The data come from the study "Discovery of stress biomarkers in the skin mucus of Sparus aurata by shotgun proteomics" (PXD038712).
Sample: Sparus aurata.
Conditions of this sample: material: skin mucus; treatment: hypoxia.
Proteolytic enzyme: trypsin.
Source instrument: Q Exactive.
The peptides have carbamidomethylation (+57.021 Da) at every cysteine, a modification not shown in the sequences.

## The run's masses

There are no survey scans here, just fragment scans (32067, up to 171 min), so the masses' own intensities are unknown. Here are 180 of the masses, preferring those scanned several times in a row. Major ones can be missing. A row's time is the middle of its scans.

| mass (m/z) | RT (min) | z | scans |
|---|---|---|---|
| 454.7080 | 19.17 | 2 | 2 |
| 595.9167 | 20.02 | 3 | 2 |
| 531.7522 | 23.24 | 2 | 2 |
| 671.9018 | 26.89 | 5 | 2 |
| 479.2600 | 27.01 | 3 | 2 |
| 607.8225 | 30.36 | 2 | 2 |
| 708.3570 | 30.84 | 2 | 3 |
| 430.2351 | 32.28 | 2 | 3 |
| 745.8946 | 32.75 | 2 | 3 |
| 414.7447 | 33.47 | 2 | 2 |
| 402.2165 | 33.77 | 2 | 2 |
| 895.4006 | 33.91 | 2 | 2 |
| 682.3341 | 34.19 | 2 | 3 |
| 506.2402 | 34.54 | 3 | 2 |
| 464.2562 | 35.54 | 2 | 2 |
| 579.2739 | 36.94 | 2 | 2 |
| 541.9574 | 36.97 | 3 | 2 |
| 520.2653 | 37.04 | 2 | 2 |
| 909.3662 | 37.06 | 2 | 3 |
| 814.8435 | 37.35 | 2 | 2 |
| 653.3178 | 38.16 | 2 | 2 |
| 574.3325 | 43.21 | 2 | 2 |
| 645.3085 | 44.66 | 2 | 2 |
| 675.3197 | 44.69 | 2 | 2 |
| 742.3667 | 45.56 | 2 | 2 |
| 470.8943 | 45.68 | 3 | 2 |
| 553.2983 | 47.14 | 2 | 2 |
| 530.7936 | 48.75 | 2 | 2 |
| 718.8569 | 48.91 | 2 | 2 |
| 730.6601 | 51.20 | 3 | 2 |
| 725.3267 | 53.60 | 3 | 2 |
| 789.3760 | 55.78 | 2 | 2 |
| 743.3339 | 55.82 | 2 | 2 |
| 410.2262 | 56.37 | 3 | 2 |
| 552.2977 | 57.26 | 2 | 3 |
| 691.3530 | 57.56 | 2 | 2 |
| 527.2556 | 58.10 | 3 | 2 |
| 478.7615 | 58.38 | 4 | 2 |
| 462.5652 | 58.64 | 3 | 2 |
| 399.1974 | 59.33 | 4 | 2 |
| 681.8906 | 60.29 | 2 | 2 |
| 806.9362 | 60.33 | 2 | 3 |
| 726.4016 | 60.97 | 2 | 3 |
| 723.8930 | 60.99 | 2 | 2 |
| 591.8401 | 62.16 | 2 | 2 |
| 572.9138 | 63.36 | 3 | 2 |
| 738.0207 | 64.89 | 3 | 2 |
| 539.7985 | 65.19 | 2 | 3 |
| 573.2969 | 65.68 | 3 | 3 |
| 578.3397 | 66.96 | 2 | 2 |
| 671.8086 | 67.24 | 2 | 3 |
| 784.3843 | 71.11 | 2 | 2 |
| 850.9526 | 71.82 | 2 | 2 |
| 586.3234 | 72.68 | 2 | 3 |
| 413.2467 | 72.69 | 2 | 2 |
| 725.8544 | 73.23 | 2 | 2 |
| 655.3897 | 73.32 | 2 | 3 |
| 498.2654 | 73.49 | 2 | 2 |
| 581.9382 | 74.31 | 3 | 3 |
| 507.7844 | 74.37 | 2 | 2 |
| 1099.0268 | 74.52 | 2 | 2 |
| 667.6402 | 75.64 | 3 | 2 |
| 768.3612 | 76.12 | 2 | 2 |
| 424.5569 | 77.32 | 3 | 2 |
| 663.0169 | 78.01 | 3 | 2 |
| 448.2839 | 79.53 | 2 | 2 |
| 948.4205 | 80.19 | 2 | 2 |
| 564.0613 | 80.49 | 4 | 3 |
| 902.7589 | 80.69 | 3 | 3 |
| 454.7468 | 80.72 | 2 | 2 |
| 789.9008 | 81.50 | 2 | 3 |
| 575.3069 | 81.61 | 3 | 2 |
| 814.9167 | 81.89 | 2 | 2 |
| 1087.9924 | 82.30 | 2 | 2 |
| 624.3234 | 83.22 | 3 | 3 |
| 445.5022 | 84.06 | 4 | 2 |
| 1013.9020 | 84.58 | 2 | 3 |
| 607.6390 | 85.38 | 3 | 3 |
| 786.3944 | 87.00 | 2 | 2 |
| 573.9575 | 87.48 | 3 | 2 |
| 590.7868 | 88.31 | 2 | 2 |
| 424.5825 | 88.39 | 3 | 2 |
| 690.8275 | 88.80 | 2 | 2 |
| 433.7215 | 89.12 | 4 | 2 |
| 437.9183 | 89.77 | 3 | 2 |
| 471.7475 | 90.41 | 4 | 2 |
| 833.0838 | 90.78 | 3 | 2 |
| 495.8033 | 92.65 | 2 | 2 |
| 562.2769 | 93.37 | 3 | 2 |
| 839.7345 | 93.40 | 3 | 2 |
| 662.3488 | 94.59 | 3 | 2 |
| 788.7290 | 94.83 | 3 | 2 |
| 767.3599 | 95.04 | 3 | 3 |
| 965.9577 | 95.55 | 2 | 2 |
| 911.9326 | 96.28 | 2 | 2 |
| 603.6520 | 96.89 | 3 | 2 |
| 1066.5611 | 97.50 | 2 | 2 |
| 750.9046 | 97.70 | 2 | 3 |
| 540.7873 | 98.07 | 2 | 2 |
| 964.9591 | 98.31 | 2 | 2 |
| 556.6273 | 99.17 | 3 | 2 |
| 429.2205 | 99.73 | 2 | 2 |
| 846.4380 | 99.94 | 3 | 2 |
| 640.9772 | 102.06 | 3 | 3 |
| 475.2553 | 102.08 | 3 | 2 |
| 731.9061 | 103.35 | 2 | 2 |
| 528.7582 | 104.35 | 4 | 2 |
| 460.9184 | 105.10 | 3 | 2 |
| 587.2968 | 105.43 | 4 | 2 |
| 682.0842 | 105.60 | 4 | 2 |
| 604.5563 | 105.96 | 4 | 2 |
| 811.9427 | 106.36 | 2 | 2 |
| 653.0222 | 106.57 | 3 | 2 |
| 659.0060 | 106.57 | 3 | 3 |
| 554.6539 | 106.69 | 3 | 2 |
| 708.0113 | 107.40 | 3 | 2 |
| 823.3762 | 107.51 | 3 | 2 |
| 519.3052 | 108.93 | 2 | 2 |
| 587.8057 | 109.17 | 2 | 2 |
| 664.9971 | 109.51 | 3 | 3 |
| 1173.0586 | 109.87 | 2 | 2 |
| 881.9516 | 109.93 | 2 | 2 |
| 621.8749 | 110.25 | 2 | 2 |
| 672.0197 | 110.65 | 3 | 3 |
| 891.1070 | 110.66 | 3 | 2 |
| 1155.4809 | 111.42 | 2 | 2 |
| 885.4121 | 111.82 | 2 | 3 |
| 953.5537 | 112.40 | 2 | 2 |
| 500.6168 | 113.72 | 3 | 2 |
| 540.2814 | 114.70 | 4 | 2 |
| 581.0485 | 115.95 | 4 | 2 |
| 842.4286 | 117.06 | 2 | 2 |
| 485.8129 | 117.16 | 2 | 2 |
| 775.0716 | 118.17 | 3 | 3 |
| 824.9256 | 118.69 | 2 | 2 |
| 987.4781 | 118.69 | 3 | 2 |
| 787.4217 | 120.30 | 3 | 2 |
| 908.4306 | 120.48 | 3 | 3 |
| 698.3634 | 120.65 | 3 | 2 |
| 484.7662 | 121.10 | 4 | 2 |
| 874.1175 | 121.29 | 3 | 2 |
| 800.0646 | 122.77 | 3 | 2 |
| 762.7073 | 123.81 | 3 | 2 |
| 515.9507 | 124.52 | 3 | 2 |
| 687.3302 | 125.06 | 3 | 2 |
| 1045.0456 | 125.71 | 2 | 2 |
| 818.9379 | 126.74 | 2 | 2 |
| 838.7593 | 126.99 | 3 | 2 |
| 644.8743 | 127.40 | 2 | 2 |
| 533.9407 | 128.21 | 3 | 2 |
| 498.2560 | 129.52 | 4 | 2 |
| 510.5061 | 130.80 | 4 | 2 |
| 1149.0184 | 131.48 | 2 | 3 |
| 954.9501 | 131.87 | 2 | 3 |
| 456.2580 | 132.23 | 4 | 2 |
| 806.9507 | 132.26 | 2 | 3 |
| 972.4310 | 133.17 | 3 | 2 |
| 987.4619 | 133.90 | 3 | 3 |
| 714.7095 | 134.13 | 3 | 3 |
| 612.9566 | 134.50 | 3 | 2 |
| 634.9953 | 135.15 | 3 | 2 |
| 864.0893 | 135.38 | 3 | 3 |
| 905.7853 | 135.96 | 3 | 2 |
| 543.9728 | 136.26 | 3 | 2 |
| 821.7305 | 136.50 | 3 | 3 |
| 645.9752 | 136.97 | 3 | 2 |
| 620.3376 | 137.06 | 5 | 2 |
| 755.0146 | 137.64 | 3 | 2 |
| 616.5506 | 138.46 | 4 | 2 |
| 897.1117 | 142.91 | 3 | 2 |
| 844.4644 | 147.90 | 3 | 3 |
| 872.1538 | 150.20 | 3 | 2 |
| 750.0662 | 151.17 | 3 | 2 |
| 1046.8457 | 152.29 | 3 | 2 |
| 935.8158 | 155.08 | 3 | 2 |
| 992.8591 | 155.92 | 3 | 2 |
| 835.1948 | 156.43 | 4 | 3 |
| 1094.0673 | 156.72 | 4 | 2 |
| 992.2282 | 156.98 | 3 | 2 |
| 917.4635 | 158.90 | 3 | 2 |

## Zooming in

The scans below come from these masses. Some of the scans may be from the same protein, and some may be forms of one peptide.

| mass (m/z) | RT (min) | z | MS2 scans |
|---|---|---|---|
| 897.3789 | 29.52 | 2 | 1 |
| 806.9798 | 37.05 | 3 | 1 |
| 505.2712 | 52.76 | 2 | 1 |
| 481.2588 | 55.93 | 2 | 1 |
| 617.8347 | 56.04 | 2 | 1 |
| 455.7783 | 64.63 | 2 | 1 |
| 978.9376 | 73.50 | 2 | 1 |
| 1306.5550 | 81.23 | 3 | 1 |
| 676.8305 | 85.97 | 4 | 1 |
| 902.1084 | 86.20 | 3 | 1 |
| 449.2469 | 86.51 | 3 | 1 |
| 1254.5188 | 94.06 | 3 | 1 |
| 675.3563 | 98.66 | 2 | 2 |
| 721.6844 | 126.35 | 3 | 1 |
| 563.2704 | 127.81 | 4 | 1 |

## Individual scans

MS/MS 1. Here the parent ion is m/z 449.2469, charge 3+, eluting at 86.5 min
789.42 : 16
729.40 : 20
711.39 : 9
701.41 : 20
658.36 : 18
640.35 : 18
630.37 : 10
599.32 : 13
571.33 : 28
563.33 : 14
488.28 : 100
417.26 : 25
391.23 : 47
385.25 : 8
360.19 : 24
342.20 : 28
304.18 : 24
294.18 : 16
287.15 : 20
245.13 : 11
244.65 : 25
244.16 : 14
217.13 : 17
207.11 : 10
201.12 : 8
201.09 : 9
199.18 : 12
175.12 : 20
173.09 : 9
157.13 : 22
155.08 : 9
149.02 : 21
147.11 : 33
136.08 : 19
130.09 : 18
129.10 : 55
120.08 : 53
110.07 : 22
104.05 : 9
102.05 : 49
Potential peptides:
1. FRLPGSAEPPFK	0.99
Explained peaks: 147.11 -> y1; 294.18 -> y2; 391.23 -> y3; 488.28 -> y4; 244.65 -> y4(2+); 304.18 -> b2; 417.26 -> b3; 571.33 -> b5; 658.36 -> b6; 729.40 -> b7; 129.10 -> y1-H2O; 130.09 -> y1-NH3; 599.32 -> y5-H2O; 287.15 -> b2-NH3; 640.35 -> b6-H2O; 711.39 -> b7-H2O; 630.37 -> a6; 701.41 -> a7; 155.08 -> int PG; 173.09 -> int AE-CO; 201.09 -> int AE; 217.13 -> int PF-CO; 245.13 -> int PF; 102.05 -> immonium E; 120.08 -> immonium F

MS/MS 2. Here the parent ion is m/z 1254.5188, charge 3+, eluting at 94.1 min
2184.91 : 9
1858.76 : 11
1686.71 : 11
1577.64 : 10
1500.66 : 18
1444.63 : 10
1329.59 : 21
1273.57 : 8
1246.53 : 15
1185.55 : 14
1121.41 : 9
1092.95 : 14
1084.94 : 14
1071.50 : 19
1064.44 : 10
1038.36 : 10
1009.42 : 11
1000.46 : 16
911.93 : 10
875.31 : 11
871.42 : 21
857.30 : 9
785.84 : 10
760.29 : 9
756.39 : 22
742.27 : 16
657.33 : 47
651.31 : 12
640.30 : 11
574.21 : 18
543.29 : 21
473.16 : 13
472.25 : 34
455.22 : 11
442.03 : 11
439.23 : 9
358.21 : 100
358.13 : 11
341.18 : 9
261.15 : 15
Potential peptides:
1. NDQDTWDYTNPNLGGPDGDADGNGSNAEDVNANPNK	0.99
Explained peaks: 261.15 -> y2; 358.21 -> y3; 472.25 -> y4; 543.29 -> y5; 657.33 -> y6; 756.39 -> y7; 871.42 -> y8; 1000.46 -> y9; 1071.50 -> y10; 1185.55 -> y11; 1329.59 -> y13; 1500.66 -> y15; 1686.71 -> y17; 1858.76 -> y19; 1064.44 -> y22(2+); 2184.91 -> y23; 1092.95 -> y23(2+); 358.13 -> b3; 473.16 -> b4; 574.21 -> b5; 760.29 -> b6; 875.31 -> b7; 1577.64 -> b13; 341.18 -> y3-NH3; 455.22 -> y4-NH3; 640.30 -> y6-NH3; 1246.53 -> y26-NH3(2+); 742.27 -> b6-H2O; 857.30 -> b7-H2O; 1121.41 -> b9-H2O; 439.23 -> int NPNL

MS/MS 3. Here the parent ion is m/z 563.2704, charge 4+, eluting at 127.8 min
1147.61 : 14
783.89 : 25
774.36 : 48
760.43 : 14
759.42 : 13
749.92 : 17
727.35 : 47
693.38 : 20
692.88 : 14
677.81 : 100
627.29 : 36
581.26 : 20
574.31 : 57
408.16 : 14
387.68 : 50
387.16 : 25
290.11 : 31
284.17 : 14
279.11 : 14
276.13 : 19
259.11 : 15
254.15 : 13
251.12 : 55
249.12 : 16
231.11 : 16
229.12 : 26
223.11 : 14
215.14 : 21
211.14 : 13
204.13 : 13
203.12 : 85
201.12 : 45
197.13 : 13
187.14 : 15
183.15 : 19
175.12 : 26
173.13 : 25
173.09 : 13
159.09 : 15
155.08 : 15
Potential peptides: no peptide assigned

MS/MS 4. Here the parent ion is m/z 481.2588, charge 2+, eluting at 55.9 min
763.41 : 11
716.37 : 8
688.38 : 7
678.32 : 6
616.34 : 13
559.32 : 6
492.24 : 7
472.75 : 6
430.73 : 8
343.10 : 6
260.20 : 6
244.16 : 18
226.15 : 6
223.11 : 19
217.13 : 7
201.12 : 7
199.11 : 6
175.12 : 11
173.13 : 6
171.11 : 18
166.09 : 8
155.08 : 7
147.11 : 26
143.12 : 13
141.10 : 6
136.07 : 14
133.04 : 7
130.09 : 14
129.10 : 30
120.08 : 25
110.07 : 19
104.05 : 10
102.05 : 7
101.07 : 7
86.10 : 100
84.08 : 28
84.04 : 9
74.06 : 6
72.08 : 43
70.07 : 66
Potential peptides:
1. TPFGPLSSR	0.99
Explained peaks: 175.12 -> y1; 559.32 -> y5; 616.34 -> y6; 763.41 -> y7; 430.73 -> y8(2+); 199.11 -> b2; 74.06 -> a1; 171.11 -> a2; 155.08 -> int GP; 173.13 -> int LS-CO; 201.12 -> int LS; 70.07 -> immonium P; 86.10 -> immonium L/I; 120.08 -> immonium F

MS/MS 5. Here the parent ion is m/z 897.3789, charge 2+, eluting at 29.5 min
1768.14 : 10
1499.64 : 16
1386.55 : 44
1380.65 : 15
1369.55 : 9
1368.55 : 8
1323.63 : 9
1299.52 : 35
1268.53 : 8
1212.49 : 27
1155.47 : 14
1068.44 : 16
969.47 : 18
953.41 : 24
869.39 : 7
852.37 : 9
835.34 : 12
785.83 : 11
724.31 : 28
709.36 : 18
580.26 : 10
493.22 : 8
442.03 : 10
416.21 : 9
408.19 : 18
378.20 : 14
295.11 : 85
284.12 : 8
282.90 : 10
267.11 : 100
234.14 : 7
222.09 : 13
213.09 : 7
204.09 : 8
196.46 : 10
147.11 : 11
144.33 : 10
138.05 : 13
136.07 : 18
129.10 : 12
Potential peptides:
1. MYLSSGSDTQGSSDSGSK	0.99
Explained peaks: 147.11 -> y1; 234.14 -> y2; 378.20 -> y4; 493.22 -> y5; 580.26 -> y6; 724.31 -> y8; 852.37 -> y9; 953.41 -> y10; 1068.44 -> y11; 1155.47 -> y12; 1212.49 -> y13; 1299.52 -> y14; 1386.55 -> y15; 1499.64 -> y16; 295.11 -> b2; 408.19 -> b3; 129.10 -> y1-H2O; 835.34 -> y9-NH3; 1368.55 -> y15-H2O; 267.11 -> a2; 136.07 -> immonium Y

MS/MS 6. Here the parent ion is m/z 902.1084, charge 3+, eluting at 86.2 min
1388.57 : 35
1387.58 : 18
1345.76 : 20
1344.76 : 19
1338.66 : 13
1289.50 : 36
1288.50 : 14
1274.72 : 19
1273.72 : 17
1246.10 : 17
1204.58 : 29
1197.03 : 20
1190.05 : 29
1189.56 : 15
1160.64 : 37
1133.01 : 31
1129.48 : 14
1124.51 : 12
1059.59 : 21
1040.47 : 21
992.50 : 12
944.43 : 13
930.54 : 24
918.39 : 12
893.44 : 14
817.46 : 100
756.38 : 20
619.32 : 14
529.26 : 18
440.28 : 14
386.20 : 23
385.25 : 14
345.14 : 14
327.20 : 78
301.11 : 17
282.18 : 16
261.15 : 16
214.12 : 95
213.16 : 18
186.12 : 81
Potential peptides:
1. NVIIWGNHSSTQYPDVHHCVVNK	0.90
Explained peaks: 261.15 -> y2; 619.32 -> y5; 756.38 -> y6; 893.44 -> y7; 992.50 -> y8; 1204.58 -> y10; 1133.01 -> y19(2+); 1189.56 -> y20(2+); 1246.10 -> y21(2+); 214.12 -> b2; 327.20 -> b3; 440.28 -> b4; 1124.51 -> y19-NH3(2+); 186.12 -> a2; 213.16 -> int VI; 1190.05 -> y20(2+) iso1
Probable co-eluting peptide: AASDIALTELPPTHPIR [z=2] - 345.14 -> b4; 385.25 -> y3; 529.26 -> b6; 817.46 -> y7; 930.54 -> y8; 1059.59 -> y9; 1160.64 -> y10; 1273.72 -> y11; 1344.76 -> y12

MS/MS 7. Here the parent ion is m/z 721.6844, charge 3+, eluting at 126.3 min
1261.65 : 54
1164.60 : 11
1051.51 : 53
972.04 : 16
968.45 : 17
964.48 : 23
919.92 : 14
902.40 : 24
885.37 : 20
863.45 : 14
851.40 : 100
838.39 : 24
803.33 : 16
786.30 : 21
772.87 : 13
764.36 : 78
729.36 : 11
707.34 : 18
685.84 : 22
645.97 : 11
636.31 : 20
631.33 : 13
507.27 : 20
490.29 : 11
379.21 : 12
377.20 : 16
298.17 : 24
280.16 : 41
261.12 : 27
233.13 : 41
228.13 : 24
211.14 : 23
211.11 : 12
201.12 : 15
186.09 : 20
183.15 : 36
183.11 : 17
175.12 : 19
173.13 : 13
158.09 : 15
Potential peptides:
1. NAGNMSEVVPLSLSGAEQGFR	0.90
Explained peaks: 175.12 -> y1; 379.21 -> y3; 507.27 -> y4; 636.31 -> y5; 707.34 -> y6; 764.36 -> y7; 851.40 -> y8; 964.48 -> y9; 1051.51 -> y10; 1164.60 -> y11; 1261.65 -> y12; 631.33 -> y12(2+); 186.09 -> b2; 803.33 -> b8; 902.40 -> b9; 786.30 -> b8-NH3; 885.37 -> b9-NH3; 158.09 -> a2; 173.13 -> int LS-CO; 183.11 -> int LS-H2O; 183.15 -> int PL-CO; 201.12 -> int LS; 211.14 -> int PL; 280.16 -> int PLS-H2O; 298.17 -> int PLS

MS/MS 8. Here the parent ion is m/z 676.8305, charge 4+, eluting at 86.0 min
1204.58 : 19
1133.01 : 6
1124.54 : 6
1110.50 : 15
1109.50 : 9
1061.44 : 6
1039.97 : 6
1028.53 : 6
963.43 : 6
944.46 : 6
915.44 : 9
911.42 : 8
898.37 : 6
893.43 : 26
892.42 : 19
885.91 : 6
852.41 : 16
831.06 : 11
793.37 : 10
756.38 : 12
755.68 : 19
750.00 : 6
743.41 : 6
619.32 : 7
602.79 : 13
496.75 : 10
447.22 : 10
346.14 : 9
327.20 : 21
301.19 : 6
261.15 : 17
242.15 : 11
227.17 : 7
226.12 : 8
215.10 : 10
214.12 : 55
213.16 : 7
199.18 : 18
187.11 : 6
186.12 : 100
Same neutral mass as scan 6, at another charge and at about the same time. Recurring here: scan 6's b2, b3, y2, y5, y6, y7, y10 and y19(2+).
Potential peptides:
1. NVIIWGNHSSTQYPDVHHCVVNK	0.99
Explained peaks: 261.15 -> y2; 619.32 -> y5; 756.38 -> y6; 893.43 -> y7; 447.22 -> y7(2+); 496.75 -> y8(2+); 1204.58 -> y10; 602.79 -> y10(2+); 885.91 -> y15(2+); 1039.97 -> y18(2+); 1133.01 -> y19(2+); 755.68 -> y19(3+); 793.37 -> y20(3+); 831.06 -> y21(3+); 214.12 -> b2; 327.20 -> b3; 186.12 -> a2; 187.11 -> int DV-CO; 199.18 -> int II-CO; 213.16 -> int VI; 215.10 -> int DV; 227.17 -> int II

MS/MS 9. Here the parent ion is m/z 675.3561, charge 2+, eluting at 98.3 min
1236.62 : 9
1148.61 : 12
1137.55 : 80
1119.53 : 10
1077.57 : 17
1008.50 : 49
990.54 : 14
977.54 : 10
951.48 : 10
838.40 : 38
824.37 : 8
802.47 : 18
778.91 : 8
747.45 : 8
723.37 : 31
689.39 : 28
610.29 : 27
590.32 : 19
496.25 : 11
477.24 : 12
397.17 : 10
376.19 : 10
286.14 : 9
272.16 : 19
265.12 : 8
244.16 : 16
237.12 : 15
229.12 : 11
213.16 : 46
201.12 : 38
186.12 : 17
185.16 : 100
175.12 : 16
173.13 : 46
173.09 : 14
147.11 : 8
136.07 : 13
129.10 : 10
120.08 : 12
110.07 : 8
Potential peptides:
1. IVEGLDINSFSR	0.99
Explained peaks: 175.12 -> y1; 496.25 -> y4; 610.29 -> y5; 723.37 -> y6; 838.40 -> y7; 951.48 -> y8; 1008.50 -> y9; 1137.55 -> y10; 1236.62 -> y11; 213.16 -> b2; 1119.53 -> y10-H2O; 185.16 -> a2; 201.12 -> int VE-CO; 229.12 -> int VE; 286.14 -> int VEG; 120.08 -> immonium F

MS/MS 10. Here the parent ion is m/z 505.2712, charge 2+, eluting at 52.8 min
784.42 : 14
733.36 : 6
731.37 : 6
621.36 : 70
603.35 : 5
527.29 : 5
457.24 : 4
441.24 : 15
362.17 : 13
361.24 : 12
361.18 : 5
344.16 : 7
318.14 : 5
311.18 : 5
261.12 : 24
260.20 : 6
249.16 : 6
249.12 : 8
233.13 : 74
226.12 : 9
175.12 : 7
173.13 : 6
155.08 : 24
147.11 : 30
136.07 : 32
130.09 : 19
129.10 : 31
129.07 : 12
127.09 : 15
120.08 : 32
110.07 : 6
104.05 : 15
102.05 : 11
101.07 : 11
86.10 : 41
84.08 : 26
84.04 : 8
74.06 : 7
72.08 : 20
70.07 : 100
Potential peptides:
1. AGPYPYTLK	0.99
Explained peaks: 147.11 -> y1; 260.20 -> y2; 361.24 -> y3; 621.36 -> y5; 311.18 -> y5(2+); 784.42 -> y6; 441.24 -> y7(2+); 129.07 -> b2; 226.12 -> b3; 129.10 -> y1-H2O; 130.09 -> y1-NH3; 603.35 -> y5-H2O; 101.07 -> a2; 127.09 -> int GP-CO; 155.08 -> int GP; 233.13 -> int PY-CO; 261.12 -> int PY; 318.14 -> int GPY; 344.16 -> int PYT-H2O; 362.17 -> int PYT; 70.07 -> immonium P; 74.06 -> immonium T; 84.08 -> immonium K-NH3; 86.10 -> immonium L/I; 136.07 -> immonium Y

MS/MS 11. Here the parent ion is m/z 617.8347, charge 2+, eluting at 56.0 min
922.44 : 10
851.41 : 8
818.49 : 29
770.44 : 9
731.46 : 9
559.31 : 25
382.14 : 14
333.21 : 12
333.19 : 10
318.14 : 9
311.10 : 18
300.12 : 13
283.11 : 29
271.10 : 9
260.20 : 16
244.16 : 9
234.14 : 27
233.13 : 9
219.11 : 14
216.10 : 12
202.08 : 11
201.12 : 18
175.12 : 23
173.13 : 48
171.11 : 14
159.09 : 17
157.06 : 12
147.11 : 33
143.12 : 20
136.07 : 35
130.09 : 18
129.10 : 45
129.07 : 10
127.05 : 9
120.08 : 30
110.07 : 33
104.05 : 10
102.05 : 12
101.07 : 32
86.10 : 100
Potential peptides:
1. GGSSQSITALVSK	0.99
Explained peaks: 147.11 -> y1; 234.14 -> y2; 333.21 -> y3; 731.46 -> y7; 818.49 -> y8; 202.08 -> b3; 129.10 -> y1-H2O; 130.09 -> y1-NH3; 271.10 -> b4-H2O; 86.10 -> immonium L/I; 101.07 -> immonium Q
Probable co-eluting peptide: M[+15.9949]YAYEPSDIK [z=2] - 260.20 -> y2; 311.10 -> b2; 382.14 -> b3; 559.31 -> y5; 851.41 -> y7; 922.44 -> y8

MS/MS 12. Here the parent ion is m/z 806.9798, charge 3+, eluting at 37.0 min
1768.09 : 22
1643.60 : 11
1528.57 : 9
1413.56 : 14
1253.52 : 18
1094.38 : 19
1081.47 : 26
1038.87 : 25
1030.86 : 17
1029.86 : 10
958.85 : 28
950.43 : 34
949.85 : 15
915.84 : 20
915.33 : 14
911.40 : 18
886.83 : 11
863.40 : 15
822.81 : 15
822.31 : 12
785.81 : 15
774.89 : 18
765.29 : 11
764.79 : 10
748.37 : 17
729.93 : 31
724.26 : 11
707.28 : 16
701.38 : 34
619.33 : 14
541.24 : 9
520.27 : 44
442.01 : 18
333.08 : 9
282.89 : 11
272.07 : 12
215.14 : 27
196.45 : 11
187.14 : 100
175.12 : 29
Potential peptides:
1. TLQCSGEDDCGDMSDEVGCKR	0.99
Explained peaks: 175.12 -> y1; 520.27 -> y4; 619.33 -> y5; 748.37 -> y6; 863.40 -> y7; 950.43 -> y8; 1081.47 -> y9; 541.24 -> y9(2+); 1253.52 -> y11; 1413.56 -> y12; 707.28 -> y12(2+); 1528.57 -> y13; 764.79 -> y13(2+); 1643.60 -> y14; 822.31 -> y14(2+); 886.83 -> y15(2+); 915.33 -> y16(2+); 958.85 -> y17(2+); 1038.87 -> y18(2+); 215.14 -> b2; 949.85 -> y17-H2O(2+); 1029.86 -> y18-H2O(2+); 1094.38 -> y19-NH3(2+); 187.14 -> a2; 333.08 -> int DCG; 765.29 -> y13(2+) iso1; 822.81 -> y14(2+) iso1; 915.84 -> y16(2+) iso1

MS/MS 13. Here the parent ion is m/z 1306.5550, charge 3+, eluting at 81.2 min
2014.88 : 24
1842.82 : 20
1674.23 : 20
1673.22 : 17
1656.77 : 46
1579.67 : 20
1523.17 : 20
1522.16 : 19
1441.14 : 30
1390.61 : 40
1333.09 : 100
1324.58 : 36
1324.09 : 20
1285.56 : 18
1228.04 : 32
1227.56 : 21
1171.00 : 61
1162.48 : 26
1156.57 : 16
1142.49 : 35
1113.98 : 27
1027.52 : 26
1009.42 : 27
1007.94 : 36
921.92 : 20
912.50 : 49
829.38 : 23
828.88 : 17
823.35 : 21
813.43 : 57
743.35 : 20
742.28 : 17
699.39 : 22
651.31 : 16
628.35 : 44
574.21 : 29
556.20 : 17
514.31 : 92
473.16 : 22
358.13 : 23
Compared with scan 2, the neutral mass is about 156.11 Da heavier. Shared peaks include scan 2's b3, b4 and b5. Moved by the same mass: scan 2's y3 to 514.31 (y4 here), y4 to 628.35 (y5 here), y5 to 699.39 (y6 here), y6 to 813.43 (y7 here), y7 to 912.50 (y8 here).
Potential peptides:
1. NDQDTWDYTNPNLGGPDGDADGNGSNAEDVNANPNKR	0.99
Explained peaks: 514.31 -> y4; 628.35 -> y5; 699.39 -> y6; 813.43 -> y7; 912.50 -> y8; 1027.52 -> y9; 1156.57 -> y10; 743.35 -> y14(2+); 1656.77 -> y16; 828.88 -> y16(2+); 1842.82 -> y18; 921.92 -> y18(2+); 2014.88 -> y20; 1007.94 -> y20(2+); 1113.98 -> y22(2+); 1142.49 -> y23(2+); 1171.00 -> y24(2+); 1333.09 -> y27(2+); 1522.16 -> y30(2+); 1579.67 -> y31(2+); 358.13 -> b3; 473.16 -> b4; 574.21 -> b5; 1162.48 -> y24-NH3(2+); 1324.09 -> y27-H2O(2+); 1324.58 -> y27-NH3(2+); 556.20 -> b5-H2O; 742.28 -> b6-H2O; 829.38 -> y16(2+) iso1

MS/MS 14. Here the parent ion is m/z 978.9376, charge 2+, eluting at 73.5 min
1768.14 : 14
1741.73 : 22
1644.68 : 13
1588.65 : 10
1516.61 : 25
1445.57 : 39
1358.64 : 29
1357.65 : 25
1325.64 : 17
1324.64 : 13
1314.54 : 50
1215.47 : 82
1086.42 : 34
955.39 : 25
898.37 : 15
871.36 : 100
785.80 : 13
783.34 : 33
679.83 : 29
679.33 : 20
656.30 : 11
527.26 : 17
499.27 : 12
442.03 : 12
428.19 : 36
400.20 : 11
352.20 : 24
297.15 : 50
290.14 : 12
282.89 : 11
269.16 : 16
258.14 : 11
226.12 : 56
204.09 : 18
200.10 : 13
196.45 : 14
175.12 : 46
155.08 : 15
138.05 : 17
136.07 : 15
Potential peptides:
1. SKPGAAMVEMGDCYAVDR	0.99
Explained peaks: 175.12 -> y1; 290.14 -> y2; 783.34 -> y6; 898.37 -> y7; 955.39 -> y8; 1086.42 -> y9; 1215.47 -> y10; 1314.54 -> y11; 1445.57 -> y12; 1516.61 -> y13; 1644.68 -> y15; 1741.73 -> y16; 871.36 -> y16(2+); 352.20 -> b4-H2O; 155.08 -> int PG; 200.10 -> int GAA; 226.12 -> int PGA; 297.15 -> int PGAA; 428.19 -> int PGAAM; 527.26 -> int PGAAMV; 136.07 -> immonium Y

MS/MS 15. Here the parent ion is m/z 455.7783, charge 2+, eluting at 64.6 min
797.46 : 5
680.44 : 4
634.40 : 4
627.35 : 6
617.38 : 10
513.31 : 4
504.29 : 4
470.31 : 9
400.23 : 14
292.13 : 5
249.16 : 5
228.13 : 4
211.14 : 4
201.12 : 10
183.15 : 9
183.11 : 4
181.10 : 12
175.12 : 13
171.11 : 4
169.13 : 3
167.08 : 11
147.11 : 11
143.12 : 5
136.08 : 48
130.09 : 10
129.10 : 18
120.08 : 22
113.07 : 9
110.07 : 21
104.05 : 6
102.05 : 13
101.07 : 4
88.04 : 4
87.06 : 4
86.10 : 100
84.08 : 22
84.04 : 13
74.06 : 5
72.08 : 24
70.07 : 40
Potential peptides:
1. IGLNLPAGR	0.90
2. LGLNLPAGR	0.10
Explained peaks, taking the likeliest candidate: 175.12 -> y1; 400.23 -> y4; 513.31 -> y5; 627.35 -> y6; 797.46 -> y8; 171.11 -> b2; 143.12 -> a2; 70.07 -> immonium P; 86.10 -> immonium L/I; 87.06 -> immonium N

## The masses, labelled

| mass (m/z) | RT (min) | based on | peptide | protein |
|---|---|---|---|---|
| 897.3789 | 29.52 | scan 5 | MYLSSGSDTQGSSDSGSK | TFAP2C |
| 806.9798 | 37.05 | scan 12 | TLQCSGEDDCGDMSDEVGCKR | C8B |
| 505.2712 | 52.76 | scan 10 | AGPYPYTLK | HNRNPL |
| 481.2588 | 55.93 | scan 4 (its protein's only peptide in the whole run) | TPFGPLSSR | FOXK1 (rests on one peptide) |
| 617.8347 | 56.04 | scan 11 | GGSSQSITALVSK | C8B |
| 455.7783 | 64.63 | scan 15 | IGLNLPAGR | TFAP2C |
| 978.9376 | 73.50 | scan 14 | SKPGAAMVEMGDCYAVDR | HNRNPL |
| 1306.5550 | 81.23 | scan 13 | NDQDTWDYTNPNLGGPDGDADGNGSNAEDVNANPNKR | HNRNPL |
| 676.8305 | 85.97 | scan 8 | NVIIWGNHSSTQYPDVHHCVVNK | MDH1 |
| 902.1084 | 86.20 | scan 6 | NVIIWGNHSSTQYPDVHHCVVNK | MDH1 |
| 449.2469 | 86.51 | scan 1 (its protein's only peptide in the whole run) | FRLPGSAEPPFK | LAMTOR4 (rests on one peptide) |
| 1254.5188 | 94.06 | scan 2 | NDQDTWDYTNPNLGGPDGDADGNGSNAEDVNANPNK | HNRNPL |
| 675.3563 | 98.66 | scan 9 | IVEGLDINSFSR | MDH1 |
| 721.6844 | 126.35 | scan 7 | NAGNMSEVVPLSLSGAEQGFR | HNRNPL |
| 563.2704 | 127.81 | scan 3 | unknown | - |

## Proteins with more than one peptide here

- Scans 2, 7, 10, 13 and 14: 5 peptides of Heterogeneous nuclear ribonucleoprotein L (HNRNPL, A0A671URG9). These scans cover residues 214-250, 353-370, 510-530 and 534-542 of its 552 residues.
- Scans 5 and 15: 2 peptides of Transcription factor AP-2 gamma (activating enhancer binding protein 2 gamma) (TFAP2C, A0A671WPA9). These scans cover residues 302-310 and 442-459 of its 469 residues.
- Scans 6, 8 and 9: 2 peptides of Malate dehydrogenase (MDH1, A0A671TZV7). These scans cover residues 191-213 and 310-321 of its 344 residues.
- Scans 11 and 12: 2 peptides of Complement component C8 beta chain (C8B, A0A671W8S1). These scans cover residues 133-153 and 425-437 of its 588 residues.